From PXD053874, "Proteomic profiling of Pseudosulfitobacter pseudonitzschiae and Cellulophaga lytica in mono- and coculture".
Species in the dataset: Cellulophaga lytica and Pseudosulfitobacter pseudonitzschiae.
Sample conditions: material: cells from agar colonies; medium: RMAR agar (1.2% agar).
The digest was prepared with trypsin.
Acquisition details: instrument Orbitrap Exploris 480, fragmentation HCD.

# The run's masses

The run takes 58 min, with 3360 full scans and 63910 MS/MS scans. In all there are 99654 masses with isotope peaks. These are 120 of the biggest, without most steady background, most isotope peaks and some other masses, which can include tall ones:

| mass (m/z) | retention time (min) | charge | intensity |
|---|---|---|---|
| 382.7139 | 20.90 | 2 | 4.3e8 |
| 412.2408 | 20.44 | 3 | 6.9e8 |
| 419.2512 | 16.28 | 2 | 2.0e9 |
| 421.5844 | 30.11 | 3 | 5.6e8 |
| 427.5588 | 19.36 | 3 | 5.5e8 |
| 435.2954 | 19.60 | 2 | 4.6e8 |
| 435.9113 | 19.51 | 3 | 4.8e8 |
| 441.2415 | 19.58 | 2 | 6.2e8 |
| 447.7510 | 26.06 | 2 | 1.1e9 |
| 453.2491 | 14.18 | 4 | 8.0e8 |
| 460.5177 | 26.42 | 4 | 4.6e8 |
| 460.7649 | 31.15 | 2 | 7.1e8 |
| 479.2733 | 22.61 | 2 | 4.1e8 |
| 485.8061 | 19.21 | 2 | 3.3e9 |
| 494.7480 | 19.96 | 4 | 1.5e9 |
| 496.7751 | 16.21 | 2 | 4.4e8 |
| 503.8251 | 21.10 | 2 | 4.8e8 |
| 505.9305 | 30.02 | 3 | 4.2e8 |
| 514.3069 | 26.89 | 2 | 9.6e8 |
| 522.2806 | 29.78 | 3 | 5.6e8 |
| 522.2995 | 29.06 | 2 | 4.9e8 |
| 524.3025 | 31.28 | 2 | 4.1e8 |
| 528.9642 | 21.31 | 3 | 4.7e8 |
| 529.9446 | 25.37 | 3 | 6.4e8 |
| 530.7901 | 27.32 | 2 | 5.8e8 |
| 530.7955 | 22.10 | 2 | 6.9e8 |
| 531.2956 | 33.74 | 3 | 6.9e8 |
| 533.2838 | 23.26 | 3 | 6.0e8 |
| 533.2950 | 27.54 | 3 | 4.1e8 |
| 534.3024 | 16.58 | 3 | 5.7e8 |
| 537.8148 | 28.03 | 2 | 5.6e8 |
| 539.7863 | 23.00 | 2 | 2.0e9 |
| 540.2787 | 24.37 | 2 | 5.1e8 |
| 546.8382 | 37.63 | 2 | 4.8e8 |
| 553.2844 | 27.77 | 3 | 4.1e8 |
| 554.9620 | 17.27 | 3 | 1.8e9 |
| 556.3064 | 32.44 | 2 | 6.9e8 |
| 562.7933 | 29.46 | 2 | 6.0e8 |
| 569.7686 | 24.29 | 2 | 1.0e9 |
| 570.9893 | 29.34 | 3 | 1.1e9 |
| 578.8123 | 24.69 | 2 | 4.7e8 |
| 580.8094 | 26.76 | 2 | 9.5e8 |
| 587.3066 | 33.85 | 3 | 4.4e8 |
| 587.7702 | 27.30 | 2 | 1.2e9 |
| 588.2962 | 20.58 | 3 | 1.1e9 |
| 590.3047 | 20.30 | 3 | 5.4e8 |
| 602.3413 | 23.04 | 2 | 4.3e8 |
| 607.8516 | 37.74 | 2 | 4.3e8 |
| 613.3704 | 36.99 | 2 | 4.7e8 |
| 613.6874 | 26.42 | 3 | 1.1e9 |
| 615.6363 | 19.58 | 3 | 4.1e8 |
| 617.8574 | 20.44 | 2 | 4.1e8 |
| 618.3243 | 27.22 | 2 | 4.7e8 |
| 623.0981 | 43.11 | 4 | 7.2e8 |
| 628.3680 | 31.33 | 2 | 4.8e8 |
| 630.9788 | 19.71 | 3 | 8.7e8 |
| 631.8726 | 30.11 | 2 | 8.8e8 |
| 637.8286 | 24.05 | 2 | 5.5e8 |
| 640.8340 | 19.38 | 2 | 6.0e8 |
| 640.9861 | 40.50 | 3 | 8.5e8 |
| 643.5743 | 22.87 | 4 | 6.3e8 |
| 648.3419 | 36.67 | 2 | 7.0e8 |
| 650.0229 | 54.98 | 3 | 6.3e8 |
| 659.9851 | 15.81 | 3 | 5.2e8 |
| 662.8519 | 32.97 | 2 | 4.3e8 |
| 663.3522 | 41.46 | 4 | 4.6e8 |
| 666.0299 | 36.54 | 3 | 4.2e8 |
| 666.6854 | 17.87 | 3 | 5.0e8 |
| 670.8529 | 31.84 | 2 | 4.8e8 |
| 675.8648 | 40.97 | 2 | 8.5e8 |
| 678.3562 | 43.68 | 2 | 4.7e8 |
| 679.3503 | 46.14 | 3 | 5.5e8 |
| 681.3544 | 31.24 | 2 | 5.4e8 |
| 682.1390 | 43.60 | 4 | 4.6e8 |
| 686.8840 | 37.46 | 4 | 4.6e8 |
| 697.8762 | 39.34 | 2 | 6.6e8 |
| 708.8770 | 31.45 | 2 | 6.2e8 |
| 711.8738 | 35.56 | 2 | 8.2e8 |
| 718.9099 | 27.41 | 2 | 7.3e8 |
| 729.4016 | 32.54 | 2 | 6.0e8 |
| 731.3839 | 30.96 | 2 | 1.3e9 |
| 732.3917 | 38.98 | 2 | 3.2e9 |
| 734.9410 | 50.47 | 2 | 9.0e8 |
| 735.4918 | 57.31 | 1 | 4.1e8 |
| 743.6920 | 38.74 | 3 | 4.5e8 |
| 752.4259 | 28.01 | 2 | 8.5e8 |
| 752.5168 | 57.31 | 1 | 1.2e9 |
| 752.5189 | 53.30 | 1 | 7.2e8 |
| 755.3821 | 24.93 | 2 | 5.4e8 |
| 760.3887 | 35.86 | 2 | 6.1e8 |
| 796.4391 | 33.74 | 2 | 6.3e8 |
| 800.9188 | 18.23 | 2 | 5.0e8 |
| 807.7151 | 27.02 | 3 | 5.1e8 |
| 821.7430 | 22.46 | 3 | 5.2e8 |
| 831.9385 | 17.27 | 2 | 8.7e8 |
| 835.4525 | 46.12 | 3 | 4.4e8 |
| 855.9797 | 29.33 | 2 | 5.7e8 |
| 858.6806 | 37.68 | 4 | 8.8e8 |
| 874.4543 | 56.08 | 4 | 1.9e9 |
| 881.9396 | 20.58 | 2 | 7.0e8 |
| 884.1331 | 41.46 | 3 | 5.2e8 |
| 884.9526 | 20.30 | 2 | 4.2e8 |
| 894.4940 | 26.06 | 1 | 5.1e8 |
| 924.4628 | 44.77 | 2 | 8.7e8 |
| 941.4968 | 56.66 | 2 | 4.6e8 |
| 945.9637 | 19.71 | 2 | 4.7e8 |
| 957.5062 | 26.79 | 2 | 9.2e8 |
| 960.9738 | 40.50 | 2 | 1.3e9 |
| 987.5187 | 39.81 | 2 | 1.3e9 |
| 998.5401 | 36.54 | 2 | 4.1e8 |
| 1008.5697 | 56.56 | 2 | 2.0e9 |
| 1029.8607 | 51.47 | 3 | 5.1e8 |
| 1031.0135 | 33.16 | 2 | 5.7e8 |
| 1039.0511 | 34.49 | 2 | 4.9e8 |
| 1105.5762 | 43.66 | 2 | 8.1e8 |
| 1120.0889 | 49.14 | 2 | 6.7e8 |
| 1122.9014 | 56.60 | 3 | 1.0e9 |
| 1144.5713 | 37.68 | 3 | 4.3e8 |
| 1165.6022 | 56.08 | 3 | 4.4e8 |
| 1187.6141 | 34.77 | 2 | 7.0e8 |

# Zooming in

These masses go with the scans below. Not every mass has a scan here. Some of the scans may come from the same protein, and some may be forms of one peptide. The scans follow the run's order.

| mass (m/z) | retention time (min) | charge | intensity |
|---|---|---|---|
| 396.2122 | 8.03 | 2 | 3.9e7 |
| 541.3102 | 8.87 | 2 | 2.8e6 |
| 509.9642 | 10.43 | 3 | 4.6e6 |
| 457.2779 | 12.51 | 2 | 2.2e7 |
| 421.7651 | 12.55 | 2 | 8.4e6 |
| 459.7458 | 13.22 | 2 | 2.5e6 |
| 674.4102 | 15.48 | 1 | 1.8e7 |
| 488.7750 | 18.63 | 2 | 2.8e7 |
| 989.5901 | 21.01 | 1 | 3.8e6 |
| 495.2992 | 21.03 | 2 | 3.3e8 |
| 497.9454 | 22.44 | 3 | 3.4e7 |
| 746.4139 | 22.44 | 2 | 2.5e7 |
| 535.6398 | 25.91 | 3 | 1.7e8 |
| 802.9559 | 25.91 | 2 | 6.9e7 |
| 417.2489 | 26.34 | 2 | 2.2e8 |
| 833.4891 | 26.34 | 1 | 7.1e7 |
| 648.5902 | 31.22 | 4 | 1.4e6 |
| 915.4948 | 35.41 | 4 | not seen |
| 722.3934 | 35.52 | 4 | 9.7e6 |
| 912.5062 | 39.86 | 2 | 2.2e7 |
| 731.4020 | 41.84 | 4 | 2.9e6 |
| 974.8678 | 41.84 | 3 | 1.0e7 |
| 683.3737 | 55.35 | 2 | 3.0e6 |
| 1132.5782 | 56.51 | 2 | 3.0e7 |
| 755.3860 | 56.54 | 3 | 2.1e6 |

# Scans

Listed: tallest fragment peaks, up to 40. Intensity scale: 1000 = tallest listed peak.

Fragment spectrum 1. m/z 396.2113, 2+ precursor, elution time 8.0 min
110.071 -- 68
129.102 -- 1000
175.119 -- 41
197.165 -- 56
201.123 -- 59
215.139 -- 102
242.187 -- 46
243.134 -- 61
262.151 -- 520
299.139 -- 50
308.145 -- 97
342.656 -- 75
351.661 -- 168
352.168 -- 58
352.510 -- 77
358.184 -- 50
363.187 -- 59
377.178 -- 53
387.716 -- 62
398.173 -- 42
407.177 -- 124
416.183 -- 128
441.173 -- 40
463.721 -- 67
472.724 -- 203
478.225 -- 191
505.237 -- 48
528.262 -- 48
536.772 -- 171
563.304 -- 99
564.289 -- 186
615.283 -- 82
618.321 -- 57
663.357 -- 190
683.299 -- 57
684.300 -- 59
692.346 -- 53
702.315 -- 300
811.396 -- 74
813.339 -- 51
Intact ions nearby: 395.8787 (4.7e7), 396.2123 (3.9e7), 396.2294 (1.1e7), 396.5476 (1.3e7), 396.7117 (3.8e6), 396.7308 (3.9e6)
Peptide matches:
1) VETVSEK (fairly high)
Source protein: Large ribosomal subunit protein uL6 (rplF, F0RF07)
Identified fragments:
| m/z | ion |
|---|---|
| 363.187 | y3 |
| 563.304 | y5 |
| 692.346 | y6 |
| 129.102 | y1-18 |
| 201.123 | a2 |
Another precursor seems to contribute: IKIESHTDSR, 3+, precursor 395.88. Ions: y1 175.119, b2 242.187, y2 262.151, y3 377.178, y4 478.225, y5 615.283, y6 702.315

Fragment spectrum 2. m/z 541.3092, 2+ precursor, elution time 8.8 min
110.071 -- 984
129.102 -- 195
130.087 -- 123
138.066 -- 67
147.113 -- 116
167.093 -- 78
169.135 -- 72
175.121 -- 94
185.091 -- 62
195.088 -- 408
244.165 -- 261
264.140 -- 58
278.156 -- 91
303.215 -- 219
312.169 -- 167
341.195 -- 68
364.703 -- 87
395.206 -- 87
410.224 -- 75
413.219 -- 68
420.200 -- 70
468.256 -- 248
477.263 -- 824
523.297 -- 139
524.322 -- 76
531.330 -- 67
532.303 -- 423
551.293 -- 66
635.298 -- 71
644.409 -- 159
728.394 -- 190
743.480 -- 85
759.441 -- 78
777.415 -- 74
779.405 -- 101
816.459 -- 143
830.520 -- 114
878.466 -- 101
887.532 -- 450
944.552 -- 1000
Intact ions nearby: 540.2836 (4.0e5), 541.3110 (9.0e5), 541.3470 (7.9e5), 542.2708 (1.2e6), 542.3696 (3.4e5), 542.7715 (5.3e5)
Peptide matches:
1) HGGSVLIDRK (high)
Source protein: Phospholipid/glycerol acyltransferase (Celly_1601, F0RA81)
Identified fragments:
| m/z | ion |
|---|---|
| 147.113 | y1 |
| 303.215 | y2 |
| 531.330 | y4 |
| 644.409 | y5 |
| 743.480 | y6 |
| 830.520 | y7 |
| 887.532 | y8 |
| 944.552 | y9 |
| 195.088 | b2 |
| 551.293 | b6 |
| 779.405 | b8 |
| 468.256 | b9(2+) |
| 129.102 | y1-18 |
| 130.087 | y1-17 |
| 420.200 | b5-18 |
| 167.093 | a2 |
| 523.297 | a6 |
| 532.303 | precursor-18(2+) |
| 110.071 | imm. H |

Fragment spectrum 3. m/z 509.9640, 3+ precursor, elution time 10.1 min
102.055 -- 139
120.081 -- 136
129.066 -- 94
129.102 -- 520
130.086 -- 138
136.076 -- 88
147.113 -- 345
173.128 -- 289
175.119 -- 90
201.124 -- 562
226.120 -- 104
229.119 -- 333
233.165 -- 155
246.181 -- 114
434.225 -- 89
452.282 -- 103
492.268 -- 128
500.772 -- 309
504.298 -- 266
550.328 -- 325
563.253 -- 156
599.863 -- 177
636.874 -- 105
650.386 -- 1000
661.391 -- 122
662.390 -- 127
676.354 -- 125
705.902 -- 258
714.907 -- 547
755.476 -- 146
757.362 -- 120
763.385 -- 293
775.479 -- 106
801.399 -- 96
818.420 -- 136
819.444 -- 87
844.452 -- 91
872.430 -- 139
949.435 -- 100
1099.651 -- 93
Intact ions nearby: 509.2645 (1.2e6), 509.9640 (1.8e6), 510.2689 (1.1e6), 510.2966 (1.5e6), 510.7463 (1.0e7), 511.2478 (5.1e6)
Peptide matches:
1) VETVSEKGKNPIVK (high)
Source protein: Large ribosomal subunit protein uL6 (rplF, F0RF07)
Identified fragments:
| m/z | ion |
|---|---|
| 147.113 | y1 |
| 246.181 | y2 |
| 755.476 | y7 |
| 1099.651 | y10 |
| 550.328 | y10(2+) |
| 599.863 | y11(2+) |
| 650.386 | y12(2+) |
| 714.907 | y13(2+) |
| 229.119 | b2 |
| 129.102 | y1-18 |
| 130.086 | y1-17 |
| 705.902 | y13-18(2+) |
| 201.124 | a2 |
| 102.055 | imm. E |

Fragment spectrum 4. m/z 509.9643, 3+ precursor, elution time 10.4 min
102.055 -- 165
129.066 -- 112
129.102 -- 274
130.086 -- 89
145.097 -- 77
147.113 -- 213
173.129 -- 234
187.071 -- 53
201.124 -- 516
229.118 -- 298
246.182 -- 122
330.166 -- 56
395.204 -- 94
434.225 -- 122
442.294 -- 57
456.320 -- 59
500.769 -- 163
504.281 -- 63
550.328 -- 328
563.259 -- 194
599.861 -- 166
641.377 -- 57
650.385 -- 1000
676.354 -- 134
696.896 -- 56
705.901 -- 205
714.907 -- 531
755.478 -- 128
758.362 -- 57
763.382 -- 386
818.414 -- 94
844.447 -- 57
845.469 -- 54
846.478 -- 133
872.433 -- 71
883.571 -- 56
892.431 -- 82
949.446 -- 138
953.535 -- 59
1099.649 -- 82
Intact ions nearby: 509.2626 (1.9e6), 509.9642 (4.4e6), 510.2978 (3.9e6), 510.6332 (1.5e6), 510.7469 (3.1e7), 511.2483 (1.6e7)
Same precursor as scan 3 and at about the same time. The peaks in common include that scan's y1, y2, y7, y10, y10(2+), y11(2+), y12(2+) and y13(2+).
Peptide matches:
1) VETVSEKGKNPIVK (high)
Source protein: Large ribosomal subunit protein uL6 (rplF, F0RF07)
Identified fragments:
| m/z | ion |
|---|---|
| 147.113 | y1 |
| 246.182 | y2 |
| 456.320 | y4 |
| 755.478 | y7 |
| 883.571 | y8 |
| 442.294 | y8(2+) |
| 1099.649 | y10 |
| 550.328 | y10(2+) |
| 599.861 | y11(2+) |
| 650.385 | y12(2+) |
| 714.907 | y13(2+) |
| 229.118 | b2 |
| 330.166 | b3 |
| 129.102 | y1-18 |
| 130.086 | y1-17 |
| 641.377 | y12-18(2+) |
| 705.901 | y13-18(2+) |
| 201.124 | a2 |
| 102.055 | imm. E |
Another precursor seems to contribute: AGESIESAEK, 2+, precursor 510.75. Ions: b2 129.066, y4 434.225, y6 676.354, y7 763.382, y8 892.431, y9 949.446

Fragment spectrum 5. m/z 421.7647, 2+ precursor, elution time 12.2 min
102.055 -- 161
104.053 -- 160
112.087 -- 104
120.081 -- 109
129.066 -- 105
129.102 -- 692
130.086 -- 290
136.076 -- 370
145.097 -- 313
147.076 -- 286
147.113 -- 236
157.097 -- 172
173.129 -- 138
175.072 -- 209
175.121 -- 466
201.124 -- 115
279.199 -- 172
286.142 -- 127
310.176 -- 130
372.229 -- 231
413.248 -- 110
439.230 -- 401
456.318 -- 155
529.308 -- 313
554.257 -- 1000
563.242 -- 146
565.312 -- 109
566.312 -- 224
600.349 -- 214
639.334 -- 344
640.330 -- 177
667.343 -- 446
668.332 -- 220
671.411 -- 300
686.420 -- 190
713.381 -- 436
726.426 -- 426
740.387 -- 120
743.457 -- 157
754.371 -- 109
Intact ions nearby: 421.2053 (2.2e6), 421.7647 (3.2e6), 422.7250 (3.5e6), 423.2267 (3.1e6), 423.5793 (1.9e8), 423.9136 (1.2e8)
Peptide matches:
1) VGEILRR (high)
Source protein: Large ribosomal subunit protein uL6 (rplF, F0RF07)
Identified fragments:
| m/z | ion |
|---|---|
| 175.121 | y1 |
| 279.199 | y4(2+) |
| 686.420 | y5 |
| 743.457 | y6 |
| 372.229 | y6(2+) |
| 157.097 | b2 |
| 286.142 | b3 |
| 726.426 | y6-17 |
| 129.102 | a2 |
| 413.248 | precursor-17(2+) |
| 102.055 | imm. E |
| 112.087 | imm. R-17 |

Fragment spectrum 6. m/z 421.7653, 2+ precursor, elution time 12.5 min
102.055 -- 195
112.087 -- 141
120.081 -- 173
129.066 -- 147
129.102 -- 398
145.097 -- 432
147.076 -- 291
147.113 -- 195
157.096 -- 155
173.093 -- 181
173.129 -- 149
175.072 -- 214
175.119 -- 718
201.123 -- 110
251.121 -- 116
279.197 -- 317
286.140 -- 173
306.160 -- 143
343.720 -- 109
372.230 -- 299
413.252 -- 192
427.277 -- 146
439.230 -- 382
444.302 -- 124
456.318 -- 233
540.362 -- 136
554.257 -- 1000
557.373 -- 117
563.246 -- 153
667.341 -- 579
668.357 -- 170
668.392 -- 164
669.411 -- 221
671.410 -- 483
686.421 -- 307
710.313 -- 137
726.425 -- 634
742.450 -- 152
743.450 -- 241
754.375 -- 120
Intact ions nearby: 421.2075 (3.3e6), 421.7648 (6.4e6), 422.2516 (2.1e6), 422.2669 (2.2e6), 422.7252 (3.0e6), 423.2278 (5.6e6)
The same precursor as scan 5 and at about the same time. The peaks in common include that scan's b2, b3, y1, y4(2+), y5, y6 and y6(2+).
Peptide matches:
1) VGEILRR (high)
Source protein: Large ribosomal subunit protein uL6 (rplF, F0RF07)
Identified fragments:
| m/z | ion |
|---|---|
| 175.119 | y1 |
| 444.302 | y3 |
| 279.197 | y4(2+) |
| 686.421 | y5 |
| 343.720 | y5(2+) |
| 743.450 | y6 |
| 372.230 | y6(2+) |
| 157.096 | b2 |
| 286.140 | b3 |
| 427.277 | y3-17 |
| 540.362 | y4-17 |
| 669.411 | y5-17 |
| 726.425 | y6-17 |
| 129.102 | a2 |
| 413.252 | precursor-17(2+) |
| 102.055 | imm. E |
| 112.087 | imm. R-17 |
Another precursor seems to contribute: SSIDTYR, 2+, precursor 421.21. Ions: b2 175.072, y3 439.230, y4 554.257, y5 667.341, y6 754.375

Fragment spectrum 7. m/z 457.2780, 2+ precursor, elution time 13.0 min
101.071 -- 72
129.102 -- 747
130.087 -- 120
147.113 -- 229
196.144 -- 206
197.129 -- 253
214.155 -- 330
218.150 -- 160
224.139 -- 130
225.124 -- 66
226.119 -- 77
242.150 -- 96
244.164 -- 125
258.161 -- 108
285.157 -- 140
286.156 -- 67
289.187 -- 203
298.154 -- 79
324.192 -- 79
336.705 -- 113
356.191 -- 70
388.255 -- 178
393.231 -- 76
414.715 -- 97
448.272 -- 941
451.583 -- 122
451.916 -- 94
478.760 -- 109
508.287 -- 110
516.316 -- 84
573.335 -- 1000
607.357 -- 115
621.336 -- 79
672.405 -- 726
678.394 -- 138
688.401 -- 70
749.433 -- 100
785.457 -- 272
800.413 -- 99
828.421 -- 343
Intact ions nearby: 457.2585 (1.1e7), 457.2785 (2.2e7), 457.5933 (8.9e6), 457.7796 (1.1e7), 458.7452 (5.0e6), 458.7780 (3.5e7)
Peptide matches:
1) QLVGQVAAK (high)
Source protein: Large ribosomal subunit protein uL6 (rplF, F0RF07)
Identified fragments:
| m/z | ion |
|---|---|
| 147.113 | y1 |
| 218.150 | y2 |
| 289.187 | y3 |
| 388.255 | y4 |
| 516.316 | y5 |
| 573.335 | y6 |
| 672.405 | y7 |
| 336.705 | y7(2+) |
| 242.150 | b2 |
| 129.102 | y1-18 |
| 130.087 | y1-17 |
| 224.139 | b2-18 |
| 225.124 | b2-17 |
| 324.192 | b3-17 |
| 508.287 | b5-18 |
| 607.357 | b6-18 |
| 678.394 | b7-18 |
| 749.433 | b8-18 |
| 101.071 | a1 |
| 214.155 | a2 |
| 448.272 | precursor-18(2+) |
| 285.157 | int VGQ |
| 356.191 | int GQVA |

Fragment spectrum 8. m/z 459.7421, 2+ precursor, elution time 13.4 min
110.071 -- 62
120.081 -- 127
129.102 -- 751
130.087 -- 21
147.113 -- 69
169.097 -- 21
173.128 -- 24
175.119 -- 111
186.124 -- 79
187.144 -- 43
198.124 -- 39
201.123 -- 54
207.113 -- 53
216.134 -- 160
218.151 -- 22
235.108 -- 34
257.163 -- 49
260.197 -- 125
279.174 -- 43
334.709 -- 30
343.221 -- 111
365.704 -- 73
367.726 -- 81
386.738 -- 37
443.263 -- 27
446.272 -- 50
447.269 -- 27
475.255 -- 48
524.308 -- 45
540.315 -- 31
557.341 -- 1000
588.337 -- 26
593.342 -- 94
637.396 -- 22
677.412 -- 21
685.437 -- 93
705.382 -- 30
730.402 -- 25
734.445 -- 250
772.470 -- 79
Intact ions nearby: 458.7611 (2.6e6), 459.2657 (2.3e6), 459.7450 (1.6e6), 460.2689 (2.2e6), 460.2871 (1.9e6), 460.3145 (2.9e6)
Peptide matches:
1) STHFLGTR (fairly high)
Source protein: Phospholipid/glycerol acyltransferase (Celly_1601, F0RA81)
Identified fragments:
| m/z | ion |
|---|---|
| 175.119 | y1 |
| 446.272 | y4 |
| 593.342 | y5 |
| 730.402 | y6 |
| 365.704 | y6(2+) |
| 110.071 | imm. H |
| 120.081 | imm. F |

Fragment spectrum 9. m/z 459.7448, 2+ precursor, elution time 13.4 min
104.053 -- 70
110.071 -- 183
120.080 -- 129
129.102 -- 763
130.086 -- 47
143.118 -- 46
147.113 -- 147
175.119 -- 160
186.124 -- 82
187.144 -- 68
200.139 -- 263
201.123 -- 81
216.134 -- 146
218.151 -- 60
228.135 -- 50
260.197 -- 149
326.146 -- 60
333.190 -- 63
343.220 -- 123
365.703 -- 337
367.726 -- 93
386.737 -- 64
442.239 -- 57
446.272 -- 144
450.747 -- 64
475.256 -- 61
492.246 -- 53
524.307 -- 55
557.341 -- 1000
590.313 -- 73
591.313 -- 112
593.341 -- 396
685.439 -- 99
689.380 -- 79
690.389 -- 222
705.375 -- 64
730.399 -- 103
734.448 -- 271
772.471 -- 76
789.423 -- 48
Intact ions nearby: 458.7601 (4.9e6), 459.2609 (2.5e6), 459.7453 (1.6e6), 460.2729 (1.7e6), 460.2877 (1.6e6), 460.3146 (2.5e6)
Same precursor as scan 8 and at about the same time. Shared peaks include scan 8's y1, y4, y5, y6 and y6(2+).
Peptide matches:
1) STHFLGTR (high)
Source protein: Phospholipid/glycerol acyltransferase (Celly_1601, F0RA81)
Identified fragments:
| m/z | ion |
|---|---|
| 175.119 | y1 |
| 333.190 | y3 |
| 446.272 | y4 |
| 593.341 | y5 |
| 730.399 | y6 |
| 365.703 | y6(2+) |
| 326.146 | b3 |
| 110.071 | imm. H |
| 120.080 | imm. F |

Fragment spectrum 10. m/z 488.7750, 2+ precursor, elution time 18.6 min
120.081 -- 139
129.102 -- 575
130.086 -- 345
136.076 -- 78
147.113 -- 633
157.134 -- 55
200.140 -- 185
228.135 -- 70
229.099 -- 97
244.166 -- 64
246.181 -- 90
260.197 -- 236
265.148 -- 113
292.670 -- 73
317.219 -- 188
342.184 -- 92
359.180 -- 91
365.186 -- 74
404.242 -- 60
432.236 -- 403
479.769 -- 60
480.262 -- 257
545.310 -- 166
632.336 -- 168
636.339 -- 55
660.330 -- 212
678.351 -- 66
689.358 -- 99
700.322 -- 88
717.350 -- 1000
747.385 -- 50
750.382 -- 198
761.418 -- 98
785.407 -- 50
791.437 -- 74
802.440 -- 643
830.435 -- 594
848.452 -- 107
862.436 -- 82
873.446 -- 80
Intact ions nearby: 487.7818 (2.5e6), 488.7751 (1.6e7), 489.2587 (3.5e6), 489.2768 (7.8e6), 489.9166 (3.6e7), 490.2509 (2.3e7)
Peptide matches:
1) RFQPMGLK (high)
Source protein: Phospholipid/glycerol acyltransferase (Celly_1601, F0RA81)
Identified fragments:
| m/z | ion |
|---|---|
| 147.113 | y1 |
| 260.197 | y2 |
| 317.219 | y3 |
| 545.310 | y5 |
| 432.236 | b3 |
| 265.148 | b4(2+) |
| 660.330 | b5 |
| 717.350 | b6 |
| 359.180 | b6(2+) |
| 830.435 | b7 |
| 129.102 | y1-18 |
| 130.086 | y1-17 |
| 700.322 | b6-17 |
| 404.242 | a3 |
| 632.336 | a5 |
| 689.358 | a6 |
| 802.440 | a7 |
| 479.769 | precursor-18(2+) |
| 480.262 | precursor-17(2+) |
| 229.099 | int PM |
| 120.081 | imm. F |

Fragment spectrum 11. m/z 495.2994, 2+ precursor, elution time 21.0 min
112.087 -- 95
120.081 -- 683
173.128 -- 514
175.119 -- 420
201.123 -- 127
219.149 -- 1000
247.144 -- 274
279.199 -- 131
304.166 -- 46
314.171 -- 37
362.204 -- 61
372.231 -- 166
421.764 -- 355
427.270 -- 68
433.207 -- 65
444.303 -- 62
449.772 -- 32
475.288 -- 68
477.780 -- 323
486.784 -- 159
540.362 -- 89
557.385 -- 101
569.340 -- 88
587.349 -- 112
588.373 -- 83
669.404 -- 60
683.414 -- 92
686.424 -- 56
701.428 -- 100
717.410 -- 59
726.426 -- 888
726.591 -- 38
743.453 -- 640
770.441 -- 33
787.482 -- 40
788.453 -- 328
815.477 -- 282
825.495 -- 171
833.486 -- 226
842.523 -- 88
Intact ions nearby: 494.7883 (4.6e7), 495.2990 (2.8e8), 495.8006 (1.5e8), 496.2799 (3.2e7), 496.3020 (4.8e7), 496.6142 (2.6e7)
Against scan 6, the neutral mass is about 147.07 Da heavier. The peaks in common include that scan's y1, y3, y4(2+), y5, y6 and y6(2+). Moved by the same mass: that scan's b2 to 304.166 (b3 here), b3 to 433.207 (b4 here).
Peptide matches:
1) FVGEILRR (high)
Source protein: Large ribosomal subunit protein uL6 (rplF, F0RF07)
Identified fragments:
| m/z | ion |
|---|---|
| 175.119 | y1 |
| 444.303 | y3 |
| 557.385 | y4 |
| 279.199 | y4(2+) |
| 686.424 | y5 |
| 743.453 | y6 |
| 372.231 | y6(2+) |
| 842.523 | y7 |
| 421.764 | y7(2+) |
| 247.144 | b2 |
| 304.166 | b3 |
| 433.207 | b4 |
| 815.477 | b7 |
| 540.362 | y4-17 |
| 669.404 | y5-17 |
| 726.426 | y6-17 |
| 825.495 | y7-17 |
| 219.149 | a2 |
| 787.482 | a7 |
| 486.784 | precursor-17(2+) |
| 112.087 | imm. R-17 |
| 120.081 | imm. F |

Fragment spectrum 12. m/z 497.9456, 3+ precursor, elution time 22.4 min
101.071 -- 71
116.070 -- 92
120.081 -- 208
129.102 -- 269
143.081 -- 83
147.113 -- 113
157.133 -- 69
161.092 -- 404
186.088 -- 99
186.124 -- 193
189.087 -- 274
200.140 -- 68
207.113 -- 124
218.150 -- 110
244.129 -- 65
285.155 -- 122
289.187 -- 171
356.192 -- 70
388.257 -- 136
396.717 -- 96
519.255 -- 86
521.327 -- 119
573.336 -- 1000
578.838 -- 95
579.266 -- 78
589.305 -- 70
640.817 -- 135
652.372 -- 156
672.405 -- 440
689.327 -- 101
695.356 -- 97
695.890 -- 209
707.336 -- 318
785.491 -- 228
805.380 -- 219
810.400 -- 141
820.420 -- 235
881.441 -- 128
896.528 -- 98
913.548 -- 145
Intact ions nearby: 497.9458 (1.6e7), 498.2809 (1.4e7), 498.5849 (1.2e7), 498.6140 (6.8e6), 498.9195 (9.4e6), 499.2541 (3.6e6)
Compared with scan 7, the neutral mass is about 578.27 Da heavier. Shared peaks include that scan's y1, y2, y3, y4, y6 and y7. Shifted by that mass: that scan's b2 to 820.420 (b7 here).
Peptide matches:
1) TSFDKQLVGQVAAK (high)
Source protein: Large ribosomal subunit protein uL6 (rplF, F0RF07)
Identified fragments:
| m/z | ion |
|---|---|
| 147.113 | y1 |
| 218.150 | y2 |
| 289.187 | y3 |
| 388.257 | y4 |
| 573.336 | y6 |
| 672.405 | y7 |
| 785.491 | y8 |
| 913.548 | y9 |
| 521.327 | y10(2+) |
| 578.838 | y11(2+) |
| 652.372 | y12(2+) |
| 695.890 | y13(2+) |
| 189.087 | b2 |
| 707.336 | b6 |
| 820.420 | b7 |
| 129.102 | y1-18 |
| 200.140 | y2-18 |
| 896.528 | y9-17 |
| 689.327 | b6-18 |
| 161.092 | a2 |
| 143.081 | int AA |
| 186.088 | int GQ |
| 244.129 | int DK |
| 285.155 | int VGQ |
| 356.192 | int GQVA |
| 519.255 | int FDKQ |
| 101.071 | imm. Q |
| 120.081 | imm. F |

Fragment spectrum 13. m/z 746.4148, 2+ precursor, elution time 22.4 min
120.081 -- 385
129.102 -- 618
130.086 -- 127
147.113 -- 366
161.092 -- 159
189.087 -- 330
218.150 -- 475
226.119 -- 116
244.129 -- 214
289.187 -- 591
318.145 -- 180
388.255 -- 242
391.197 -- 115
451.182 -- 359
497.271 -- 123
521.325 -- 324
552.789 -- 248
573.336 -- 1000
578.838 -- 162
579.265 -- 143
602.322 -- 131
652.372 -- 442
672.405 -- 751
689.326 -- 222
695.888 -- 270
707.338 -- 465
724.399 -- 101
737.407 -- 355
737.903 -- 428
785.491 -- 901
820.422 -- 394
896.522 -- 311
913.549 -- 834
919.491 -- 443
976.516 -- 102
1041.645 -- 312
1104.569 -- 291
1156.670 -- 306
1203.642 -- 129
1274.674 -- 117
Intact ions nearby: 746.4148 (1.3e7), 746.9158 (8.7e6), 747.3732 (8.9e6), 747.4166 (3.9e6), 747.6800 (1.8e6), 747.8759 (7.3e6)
Same neutral mass as scan 12, at another charge and at about the same time. Recurring here: that scan's y6, y7, y8, y9, y10(2+), y11(2+), y12(2+) and y13(2+).
Peptide matches:
1) TSFDKQLVGQVAAK (high)
Source protein: Large ribosomal subunit protein uL6 (rplF, F0RF07)
Identified fragments:
| m/z | ion |
|---|---|
| 147.113 | y1 |
| 218.150 | y2 |
| 289.187 | y3 |
| 388.255 | y4 |
| 573.336 | y6 |
| 672.405 | y7 |
| 785.491 | y8 |
| 913.549 | y9 |
| 1041.645 | y10 |
| 521.325 | y10(2+) |
| 1156.670 | y11 |
| 578.838 | y11(2+) |
| 652.372 | y12(2+) |
| 695.888 | y13(2+) |
| 189.087 | b2 |
| 451.182 | b4 |
| 707.338 | b6 |
| 820.422 | b7 |
| 919.491 | b8 |
| 976.516 | b9 |
| 1104.569 | b10 |
| 552.789 | b10(2+) |
| 1203.642 | b11 |
| 602.322 | b11(2+) |
| 1274.674 | b12 |
| 129.102 | y1-18 |
| 130.086 | y1-17 |
| 896.522 | y9-17 |
| 318.145 | b3-18 |
| 689.326 | b6-18 |
| 161.092 | a2 |
| 737.407 | precursor-18(2+) |
| 737.903 | precursor-17(2+) |
| 244.129 | int DK |
| 391.197 | int FDK |
| 120.081 | imm. F |

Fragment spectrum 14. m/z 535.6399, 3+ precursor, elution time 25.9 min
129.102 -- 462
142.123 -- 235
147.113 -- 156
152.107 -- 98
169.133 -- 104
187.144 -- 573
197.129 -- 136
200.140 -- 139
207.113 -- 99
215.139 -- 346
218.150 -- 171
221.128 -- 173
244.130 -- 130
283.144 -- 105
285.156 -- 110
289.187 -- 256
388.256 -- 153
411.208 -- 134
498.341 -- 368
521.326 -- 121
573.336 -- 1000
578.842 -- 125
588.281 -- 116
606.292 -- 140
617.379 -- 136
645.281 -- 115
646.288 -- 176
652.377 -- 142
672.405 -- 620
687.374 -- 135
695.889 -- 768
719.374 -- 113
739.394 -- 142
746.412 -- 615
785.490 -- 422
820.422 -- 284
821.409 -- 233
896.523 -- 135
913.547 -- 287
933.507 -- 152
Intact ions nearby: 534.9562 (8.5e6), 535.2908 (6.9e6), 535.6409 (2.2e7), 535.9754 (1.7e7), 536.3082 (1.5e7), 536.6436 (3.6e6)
Relative to scan 13, the neutral mass is about 113.08 Da heavier. Shared peaks include scan 13's y6, y7, y8, y9, y10(2+), y11(2+), y12(2+) and y13(2+). Moved by the same mass: that scan's b6 to 820.422 (b7 here), b7 to 933.507 (b8 here).
Peptide matches:
1) LTSFDKQLVGQVAAK (high)
Source protein: Large ribosomal subunit protein uL6 (rplF, F0RF07)
Identified fragments:
| m/z | ion |
|---|---|
| 147.113 | y1 |
| 218.150 | y2 |
| 289.187 | y3 |
| 388.256 | y4 |
| 573.336 | y6 |
| 672.405 | y7 |
| 785.490 | y8 |
| 913.547 | y9 |
| 521.326 | y10(2+) |
| 578.842 | y11(2+) |
| 652.377 | y12(2+) |
| 695.889 | y13(2+) |
| 746.412 | y14(2+) |
| 215.139 | b2 |
| 820.422 | b7 |
| 933.507 | b8 |
| 129.102 | y1-18 |
| 200.140 | y2-18 |
| 896.523 | y9-17 |
| 687.374 | y13-17(2+) |
| 197.129 | b2-18 |
| 187.144 | a2 |
| 244.130 | int DK |
| 285.156 | int VGQ |

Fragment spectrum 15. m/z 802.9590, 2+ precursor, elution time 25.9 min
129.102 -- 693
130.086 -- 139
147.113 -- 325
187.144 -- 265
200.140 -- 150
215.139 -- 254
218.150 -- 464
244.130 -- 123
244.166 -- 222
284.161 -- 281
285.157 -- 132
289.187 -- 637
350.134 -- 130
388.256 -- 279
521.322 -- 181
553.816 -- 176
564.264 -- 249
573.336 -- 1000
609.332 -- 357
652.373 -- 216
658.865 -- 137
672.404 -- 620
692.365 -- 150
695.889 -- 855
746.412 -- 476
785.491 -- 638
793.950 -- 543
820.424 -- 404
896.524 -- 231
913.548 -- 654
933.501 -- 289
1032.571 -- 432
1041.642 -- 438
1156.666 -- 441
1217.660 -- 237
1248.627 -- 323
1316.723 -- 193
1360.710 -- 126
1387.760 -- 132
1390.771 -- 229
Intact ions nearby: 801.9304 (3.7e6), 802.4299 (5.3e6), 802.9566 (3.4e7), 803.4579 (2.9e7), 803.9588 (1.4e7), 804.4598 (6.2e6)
Same neutral mass as scan 14, in a different charge state and at about the same time. Recurring here: scan 14's y6, y7, y8, y9, y10(2+), y12(2+), y13(2+) and y14(2+).
Peptide matches:
1) LTSFDKQLVGQVAAK (high)
Source protein: Large ribosomal subunit protein uL6 (rplF, F0RF07)
Identified fragments:
| m/z | ion |
|---|---|
| 147.113 | y1 |
| 218.150 | y2 |
| 289.187 | y3 |
| 388.256 | y4 |
| 573.336 | y6 |
| 672.404 | y7 |
| 785.491 | y8 |
| 913.548 | y9 |
| 1041.642 | y10 |
| 521.322 | y10(2+) |
| 1156.666 | y11 |
| 652.373 | y12(2+) |
| 1390.771 | y13 |
| 695.889 | y13(2+) |
| 746.412 | y14(2+) |
| 215.139 | b2 |
| 564.264 | b5 |
| 692.365 | b6 |
| 820.424 | b7 |
| 933.501 | b8 |
| 1032.571 | b9 |
| 1217.660 | b11 |
| 609.332 | b11(2+) |
| 1316.723 | b12 |
| 658.865 | b12(2+) |
| 1387.760 | b13 |
| 129.102 | y1-18 |
| 130.086 | y1-17 |
| 200.140 | y2-18 |
| 896.524 | y9-17 |
| 284.161 | b3-18 |
| 187.144 | a2 |
| 793.950 | precursor-18(2+) |
| 244.130 | int DK |
| 285.157 | int VGQ |
| 350.134 | int SFD |

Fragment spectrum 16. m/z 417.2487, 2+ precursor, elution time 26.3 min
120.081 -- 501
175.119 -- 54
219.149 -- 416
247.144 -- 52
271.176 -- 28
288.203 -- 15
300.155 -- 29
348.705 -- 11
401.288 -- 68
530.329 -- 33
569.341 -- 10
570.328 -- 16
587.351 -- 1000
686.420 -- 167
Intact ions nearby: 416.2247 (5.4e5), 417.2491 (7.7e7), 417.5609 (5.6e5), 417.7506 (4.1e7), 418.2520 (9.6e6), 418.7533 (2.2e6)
Relative to scan 11, this peptide measures about 156.10 Da lighter. Recurring here: that scan's b2 and y1. Shifted by that mass: that scan's y3 to 288.203 (y2 here), y4 to 401.288 (y3 here), y5 to 530.329 (y4 here), y6 to 587.351 (y5 here), y7 to 686.420 (y6 here).
Peptide matches:
1) FVGEILR (high)
Source protein: Large ribosomal subunit protein uL6 (rplF, F0RF07)
Identified fragments:
| m/z | ion |
|---|---|
| 175.119 | y1 |
| 288.203 | y2 |
| 401.288 | y3 |
| 530.329 | y4 |
| 587.351 | y5 |
| 686.420 | y6 |
| 247.144 | b2 |
| 271.176 | y2-17 |
| 569.341 | y5-18 |
| 570.328 | y5-17 |
| 219.149 | a2 |
| 300.155 | int GEI |
| 120.081 | imm. F |

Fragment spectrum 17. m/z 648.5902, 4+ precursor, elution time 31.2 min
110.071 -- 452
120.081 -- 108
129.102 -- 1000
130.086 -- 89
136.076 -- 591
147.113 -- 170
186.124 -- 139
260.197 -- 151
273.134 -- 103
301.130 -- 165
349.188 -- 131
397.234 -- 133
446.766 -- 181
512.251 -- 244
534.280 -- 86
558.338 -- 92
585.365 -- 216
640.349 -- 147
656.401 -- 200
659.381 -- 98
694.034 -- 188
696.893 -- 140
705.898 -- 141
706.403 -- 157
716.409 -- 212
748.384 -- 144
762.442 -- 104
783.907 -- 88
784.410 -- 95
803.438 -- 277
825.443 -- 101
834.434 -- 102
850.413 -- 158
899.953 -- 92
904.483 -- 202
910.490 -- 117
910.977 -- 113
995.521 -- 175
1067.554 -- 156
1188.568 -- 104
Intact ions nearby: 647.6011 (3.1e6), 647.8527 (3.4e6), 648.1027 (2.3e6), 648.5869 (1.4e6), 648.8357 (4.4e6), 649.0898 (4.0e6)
Peptide matches:
1) YGKYPYGLGSHFTIDVHAPVEIK (fairly high)
Source protein: Phospholipid/glycerol acyltransferase (Celly_1601, F0RA81)
Identified fragments:
| m/z | ion |
|---|---|
| 147.113 | y1 |
| 260.197 | y2 |
| 585.365 | y5 |
| 656.401 | y6 |
| 397.234 | y7(2+) |
| 446.766 | y8(2+) |
| 825.443 | y15(2+) |
| 910.490 | y17(2+) |
| 694.034 | y19(3+) |
| 748.384 | y20(3+) |
| 349.188 | b3 |
| 512.251 | b4 |
| 850.413 | b15(2+) |
| 899.953 | b16(2+) |
| 129.102 | y1-18 |
| 130.086 | y1-17 |
| 186.124 | int GK |
| 110.071 | imm. H |
| 120.081 | imm. F |
| 136.076 | imm. Y |
Another precursor seems to contribute: LKDDVKPTDLATLIYTSGTTGRPK, 4+, precursor 648.36. Ions: y5 558.338, y6 659.381, y7 716.409, y8 803.438, y9 904.483, y10 1067.554

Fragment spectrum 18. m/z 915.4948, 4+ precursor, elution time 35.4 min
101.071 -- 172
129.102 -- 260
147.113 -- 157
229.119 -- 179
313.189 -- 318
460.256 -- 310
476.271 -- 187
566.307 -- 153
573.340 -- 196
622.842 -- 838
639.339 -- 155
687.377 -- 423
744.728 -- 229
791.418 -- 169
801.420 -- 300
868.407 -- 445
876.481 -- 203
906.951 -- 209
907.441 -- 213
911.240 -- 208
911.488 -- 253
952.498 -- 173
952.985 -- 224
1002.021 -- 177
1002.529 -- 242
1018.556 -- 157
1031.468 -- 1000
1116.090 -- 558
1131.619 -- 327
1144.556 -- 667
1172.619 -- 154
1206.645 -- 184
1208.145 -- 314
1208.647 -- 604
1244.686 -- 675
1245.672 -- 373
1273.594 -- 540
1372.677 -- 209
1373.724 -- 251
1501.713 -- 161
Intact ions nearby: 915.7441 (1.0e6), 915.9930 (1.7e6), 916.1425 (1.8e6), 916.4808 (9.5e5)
Peptide matches:
1) ASHQGQKLDLAVGFSHNIVLDIAPEVKVETVSEK (low)
Source protein: Large ribosomal subunit protein uL6 (rplF, F0RF07), if the peptide is right
Identified fragments:
| m/z | ion |
|---|---|
| 147.113 | y1 |
| 791.418 | y7 |
| 460.256 | y8(2+) |
| 1244.686 | y11 |
| 622.842 | y11(2+) |
| 952.498 | b18(2+) |
| 1002.021 | b19(2+) |
| 1116.090 | b21(2+) |
| 1172.619 | b22(2+) |
| 1208.145 | b23(2+) |
| 129.102 | y1-18 |
| 566.307 | b11-18(2+) |
| 911.240 | precursor-17(4+) |
| 101.071 | imm. Q |
| 911.488 | precursor-17(4+) 13C |
| 1002.529 | b19(2+) 13C |
| 1208.647 | b23(2+) 13C |
Another precursor seems to contribute: IAQFISKTNAGIEVEIYNDYTVEK, 3+, precursor 915.81. Ions: b3 313.189, y4 476.271, b5 573.340, y5 639.339, y7 868.407, y8 1031.468, b11 1131.619, y9 1144.556, y10 1273.594, y12 1501.713

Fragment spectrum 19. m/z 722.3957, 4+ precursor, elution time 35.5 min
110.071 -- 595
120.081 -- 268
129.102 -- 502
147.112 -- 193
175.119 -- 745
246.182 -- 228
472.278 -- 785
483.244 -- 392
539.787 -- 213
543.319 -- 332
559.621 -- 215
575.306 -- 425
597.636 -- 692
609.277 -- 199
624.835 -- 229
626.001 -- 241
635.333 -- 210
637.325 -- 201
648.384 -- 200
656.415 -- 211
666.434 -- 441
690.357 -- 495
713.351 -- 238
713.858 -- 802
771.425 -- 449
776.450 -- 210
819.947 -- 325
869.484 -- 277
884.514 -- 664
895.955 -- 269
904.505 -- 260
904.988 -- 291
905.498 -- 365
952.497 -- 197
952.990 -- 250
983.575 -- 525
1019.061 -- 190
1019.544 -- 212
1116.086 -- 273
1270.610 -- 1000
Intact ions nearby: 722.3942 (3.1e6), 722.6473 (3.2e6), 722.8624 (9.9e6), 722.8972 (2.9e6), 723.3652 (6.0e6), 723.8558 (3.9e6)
Peptide matches:
1) ASHQGQKLDLAVGFSHNIVLDIAPEVK (high)
Source protein: Large ribosomal subunit protein uL6 (rplF, F0RF07)
Identified fragments:
| m/z | ion |
|---|---|
| 147.112 | y1 |
| 246.182 | y2 |
| 472.278 | y4 |
| 543.319 | y5 |
| 771.425 | y7 |
| 884.514 | y8 |
| 983.575 | y9 |
| 819.947 | y15(2+) |
| 869.484 | y16(2+) |
| 904.988 | y17(2+) |
| 1019.061 | y19(2+) |
| 609.277 | b6 |
| 483.244 | b9(2+) |
| 539.787 | b10(2+) |
| 575.306 | b11(2+) |
| 624.835 | b12(2+) |
| 559.621 | b16(3+) |
| 895.955 | b17(2+) |
| 597.636 | b17(3+) |
| 952.497 | b18(2+) |
| 635.333 | b18(3+) |
| 1116.086 | b21(2+) |
| 129.102 | y1-18 |
| 110.071 | imm. H |
| 120.081 | imm. F |
| 952.990 | b18(2+) 13C |

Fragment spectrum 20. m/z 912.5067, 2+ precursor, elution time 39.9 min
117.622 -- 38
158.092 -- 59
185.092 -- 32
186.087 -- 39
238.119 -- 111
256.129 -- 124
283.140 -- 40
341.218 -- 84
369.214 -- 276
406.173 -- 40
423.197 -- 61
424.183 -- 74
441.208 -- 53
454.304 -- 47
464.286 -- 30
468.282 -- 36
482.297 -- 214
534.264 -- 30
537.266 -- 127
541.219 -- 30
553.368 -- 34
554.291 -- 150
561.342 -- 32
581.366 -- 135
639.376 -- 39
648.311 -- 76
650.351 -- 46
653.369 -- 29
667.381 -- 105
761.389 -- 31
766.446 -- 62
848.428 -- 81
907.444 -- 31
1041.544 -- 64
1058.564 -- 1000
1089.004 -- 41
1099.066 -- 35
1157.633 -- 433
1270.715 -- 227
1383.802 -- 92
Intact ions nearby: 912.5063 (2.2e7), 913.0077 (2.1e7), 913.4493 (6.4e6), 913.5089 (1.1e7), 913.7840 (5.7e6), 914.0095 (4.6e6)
Peptide matches:
1) NAPSALIVPISINNSWK (high)
Source protein: Phospholipid/glycerol acyltransferase (Celly_1601, F0RA81)
Identified fragments:
| m/z | ion |
|---|---|
| 534.264 | y4 |
| 648.311 | y5 |
| 761.389 | y6 |
| 848.428 | y7 |
| 1058.564 | y9 |
| 1157.633 | y10 |
| 1270.715 | y11 |
| 1383.802 | y12 |
| 186.087 | b2 |
| 283.140 | b3 |
| 441.208 | b5 |
| 554.291 | b6 |
| 667.381 | b7 |
| 766.446 | b8 |
| 1041.544 | y9-17 |
| 423.197 | b5-18 |
| 424.183 | b5-17 |
| 537.266 | b6-17 |
| 650.351 | b7-17 |
| 158.092 | a2 |
| 185.092 | int PS |
| 238.119 | int APS-18 |
| 256.129 | int APS |
| 369.214 | int PSAL |
| 482.297 | int PSALI |
| 581.366 | int PSALIV |

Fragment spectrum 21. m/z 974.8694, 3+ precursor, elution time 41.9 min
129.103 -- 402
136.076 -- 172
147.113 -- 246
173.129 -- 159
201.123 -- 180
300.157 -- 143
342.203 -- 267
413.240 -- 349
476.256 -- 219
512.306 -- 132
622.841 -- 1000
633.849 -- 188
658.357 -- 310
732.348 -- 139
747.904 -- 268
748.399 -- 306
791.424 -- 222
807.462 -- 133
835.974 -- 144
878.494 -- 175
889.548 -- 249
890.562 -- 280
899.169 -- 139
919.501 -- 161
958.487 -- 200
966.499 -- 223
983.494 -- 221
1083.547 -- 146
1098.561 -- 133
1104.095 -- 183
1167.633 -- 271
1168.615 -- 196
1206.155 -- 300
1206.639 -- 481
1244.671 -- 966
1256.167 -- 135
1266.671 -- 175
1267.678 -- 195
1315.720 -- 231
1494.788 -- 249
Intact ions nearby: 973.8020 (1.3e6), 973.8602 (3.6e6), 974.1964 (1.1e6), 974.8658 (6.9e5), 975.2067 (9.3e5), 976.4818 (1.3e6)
Peptide matches:
1) LDLAVGFSHNIVLDIAPEVKVETVSEK (fairly high)
Source protein: Large ribosomal subunit protein uL6 (rplF, F0RF07)
Identified fragments:
| m/z | ion |
|---|---|
| 147.113 | y1 |
| 791.424 | y7 |
| 919.501 | y8 |
| 1244.671 | y11 |
| 622.841 | y11(2+) |
| 1315.720 | y12 |
| 658.357 | y12(2+) |
| 878.494 | y16(2+) |
| 1104.095 | y20(2+) |
| 1206.155 | y22(2+) |
| 342.203 | b3 |
| 413.240 | b4 |
| 512.306 | b5 |
| 1167.633 | b11 |
| 1266.671 | b12 |
| 633.849 | b12(2+) |
| 1494.788 | b14 |
| 747.904 | b14(2+) |
| 129.103 | y1-18 |
| 1168.615 | y21-18(2+) |
| 201.123 | a2 |
| 300.157 | int DLA |
| 748.399 | b14(2+) 13C |
| 1267.678 | b12 13C |

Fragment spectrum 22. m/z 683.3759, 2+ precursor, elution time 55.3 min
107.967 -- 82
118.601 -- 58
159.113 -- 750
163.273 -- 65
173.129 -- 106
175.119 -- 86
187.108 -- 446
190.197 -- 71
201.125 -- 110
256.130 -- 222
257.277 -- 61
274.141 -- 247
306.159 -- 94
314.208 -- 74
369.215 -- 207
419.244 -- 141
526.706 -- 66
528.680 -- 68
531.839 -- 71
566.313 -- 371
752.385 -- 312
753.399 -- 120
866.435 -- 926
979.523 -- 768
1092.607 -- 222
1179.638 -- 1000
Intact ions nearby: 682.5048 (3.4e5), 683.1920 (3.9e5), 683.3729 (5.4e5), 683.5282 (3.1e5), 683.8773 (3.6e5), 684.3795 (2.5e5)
Peptide matches:
1) SVSLLNWFLMR (high)
Source protein: Phospholipid/glycerol acyltransferase (Celly_1601, F0RA81)
Identified fragments:
| m/z | ion |
|---|---|
| 175.119 | y1 |
| 306.159 | y2 |
| 419.244 | y3 |
| 566.313 | y4 |
| 752.385 | y5 |
| 866.435 | y6 |
| 979.523 | y7 |
| 1092.607 | y8 |
| 1179.638 | y9 |
| 187.108 | b2 |
| 274.141 | b3 |
| 256.130 | b3-18 |
| 369.215 | b4-18 |
| 159.113 | a2 |
| 173.129 | int SL-28 |
| 201.125 | int SL |
| 314.208 | int SLL |

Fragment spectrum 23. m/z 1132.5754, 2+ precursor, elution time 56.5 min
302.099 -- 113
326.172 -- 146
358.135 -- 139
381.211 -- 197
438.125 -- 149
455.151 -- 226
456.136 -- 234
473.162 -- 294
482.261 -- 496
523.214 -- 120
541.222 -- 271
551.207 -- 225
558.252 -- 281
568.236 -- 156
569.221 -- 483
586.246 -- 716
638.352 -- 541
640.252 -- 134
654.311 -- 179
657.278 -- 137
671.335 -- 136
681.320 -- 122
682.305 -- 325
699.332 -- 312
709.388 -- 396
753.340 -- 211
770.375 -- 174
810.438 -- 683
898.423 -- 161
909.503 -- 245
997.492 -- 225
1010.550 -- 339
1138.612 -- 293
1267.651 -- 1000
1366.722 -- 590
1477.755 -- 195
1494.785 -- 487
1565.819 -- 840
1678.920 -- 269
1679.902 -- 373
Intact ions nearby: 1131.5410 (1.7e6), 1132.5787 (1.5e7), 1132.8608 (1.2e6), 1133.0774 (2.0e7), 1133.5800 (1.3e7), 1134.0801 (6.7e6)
Peptide matches:
1) GNADDIIAQVEQTVTAGVTSFK (high)
Source protein: Phospholipid/glycerol acyltransferase (Celly_1601, F0RA81)
Identified fragments:
| m/z | ion |
|---|---|
| 381.211 | y3 |
| 482.261 | y4 |
| 638.352 | y6 |
| 709.388 | y7 |
| 810.438 | y8 |
| 909.503 | y9 |
| 1010.550 | y10 |
| 1138.612 | y11 |
| 1267.651 | y12 |
| 1366.722 | y13 |
| 1494.785 | y14 |
| 1565.819 | y15 |
| 1678.920 | y16 |
| 358.135 | b4 |
| 473.162 | b5 |
| 586.246 | b6 |
| 699.332 | b7 |
| 770.375 | b8 |
| 898.423 | b9 |
| 997.492 | b10 |
| 1477.755 | y14-17 |
| 455.151 | b5-18 |
| 456.136 | b5-17 |
| 568.236 | b6-18 |
| 569.221 | b6-17 |
| 681.320 | b7-18 |
| 682.305 | b7-17 |
| 753.340 | b8-17 |
| 558.252 | a6 |
| 671.335 | a7 |
| 302.099 | int ADD |

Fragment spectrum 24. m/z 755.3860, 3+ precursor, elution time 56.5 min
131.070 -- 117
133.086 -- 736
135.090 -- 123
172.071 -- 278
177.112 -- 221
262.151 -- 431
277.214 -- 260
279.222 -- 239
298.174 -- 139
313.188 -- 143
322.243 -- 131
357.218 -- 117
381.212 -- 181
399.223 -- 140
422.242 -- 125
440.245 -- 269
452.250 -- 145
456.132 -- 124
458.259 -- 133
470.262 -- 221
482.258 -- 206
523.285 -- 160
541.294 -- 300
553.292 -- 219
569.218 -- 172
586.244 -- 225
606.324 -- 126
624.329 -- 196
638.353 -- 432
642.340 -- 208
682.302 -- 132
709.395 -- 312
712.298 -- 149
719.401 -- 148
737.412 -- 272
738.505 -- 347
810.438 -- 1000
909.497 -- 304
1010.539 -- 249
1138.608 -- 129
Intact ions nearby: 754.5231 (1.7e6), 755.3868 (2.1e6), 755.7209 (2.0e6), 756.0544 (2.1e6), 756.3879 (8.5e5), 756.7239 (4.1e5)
The same neutral mass as scan 23, in a different charge state and at about the same time. The peaks in common include scan 23's y3, y4, y6, y7, y8, y9, y10 and y11.
Peptide matches:
1) GNADDIIAQVEQTVTAGVTSFK (fairly high)
Source protein: Phospholipid/glycerol acyltransferase (Celly_1601, F0RA81)
Identified fragments:
| m/z | ion |
|---|---|
| 381.212 | y3 |
| 482.258 | y4 |
| 638.353 | y6 |
| 709.395 | y7 |
| 810.438 | y8 |
| 909.497 | y9 |
| 1010.539 | y10 |
| 1138.608 | y11 |
| 172.071 | b2 |
| 586.244 | b6 |
| 456.132 | b5-17 |
| 569.218 | b6-17 |
| 682.302 | b7-17 |
| 313.188 | int IAQ |

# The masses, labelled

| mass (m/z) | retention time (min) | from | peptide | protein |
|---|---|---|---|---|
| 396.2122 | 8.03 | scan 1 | VETVSEK | rplF |
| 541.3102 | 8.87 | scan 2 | HGGSVLIDRK | Phospholipid/glycerol acyltransferase (F0RA81) |
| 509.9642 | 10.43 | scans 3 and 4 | VETVSEKGKNPIVK | rplF |
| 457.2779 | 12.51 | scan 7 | QLVGQVAAK | rplF |
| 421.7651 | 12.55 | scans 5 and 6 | VGEILRR | rplF |
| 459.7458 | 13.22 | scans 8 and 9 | STHFLGTR | Phospholipid/glycerol acyltransferase (F0RA81) |
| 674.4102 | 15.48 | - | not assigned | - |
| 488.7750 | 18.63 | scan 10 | RFQPMGLK | Phospholipid/glycerol acyltransferase (F0RA81) |
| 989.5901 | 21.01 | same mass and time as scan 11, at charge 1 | FVGEILRR | rplF |
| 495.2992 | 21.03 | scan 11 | FVGEILRR | rplF |
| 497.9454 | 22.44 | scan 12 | TSFDKQLVGQVAAK | rplF |
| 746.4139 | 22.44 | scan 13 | TSFDKQLVGQVAAK | rplF |
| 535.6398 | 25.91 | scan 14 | LTSFDKQLVGQVAAK | rplF |
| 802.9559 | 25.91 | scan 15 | LTSFDKQLVGQVAAK | rplF |
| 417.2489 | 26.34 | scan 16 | FVGEILR | rplF |
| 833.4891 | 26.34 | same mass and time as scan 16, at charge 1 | FVGEILR | rplF |
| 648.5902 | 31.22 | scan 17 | YGKYPYGLGSHFTIDVHAPVEIK | Phospholipid/glycerol acyltransferase (F0RA81) |
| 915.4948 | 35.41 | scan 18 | ASHQGQKLDLAVGFSHNIVLDIAPEVKVETVSEK (uncertain) | rplF, if the peptide is right |
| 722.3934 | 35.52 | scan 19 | ASHQGQKLDLAVGFSHNIVLDIAPEVK | rplF |
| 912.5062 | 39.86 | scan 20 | NAPSALIVPISINNSWK | Phospholipid/glycerol acyltransferase (F0RA81) |
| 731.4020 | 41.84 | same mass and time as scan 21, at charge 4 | LDLAVGFSHNIVLDIAPEVKVETVSEK | rplF |
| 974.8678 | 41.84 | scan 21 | LDLAVGFSHNIVLDIAPEVKVETVSEK | rplF |
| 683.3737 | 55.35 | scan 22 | SVSLLNWFLMR | Phospholipid/glycerol acyltransferase (F0RA81) |
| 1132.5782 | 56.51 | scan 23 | GNADDIIAQVEQTVTAGVTSFK | Phospholipid/glycerol acyltransferase (F0RA81) |
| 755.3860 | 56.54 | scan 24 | GNADDIIAQVEQTVTAGVTSFK | Phospholipid/glycerol acyltransferase (F0RA81) |

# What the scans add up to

- Scans 1, 3, 4, 5, 6, 7, 11, 12, 13, 14, 15, 16, 19 and 21: 10 peptides of Large ribosomal subunit protein uL6 (rplF, F0RF07). These scans cover residues 95-150 and 167-174 of its 180 residues. Scan 18 may belong here too.
- Scans 2, 8, 9, 10, 17, 20, 22, 23 and 24: 7 peptides of Phospholipid/glycerol acyltransferase (Celly_1601, F0RA81). These scans cover residues 43-61, 121-130, 169-176, 181-197 and 201-245 of its 245 residues.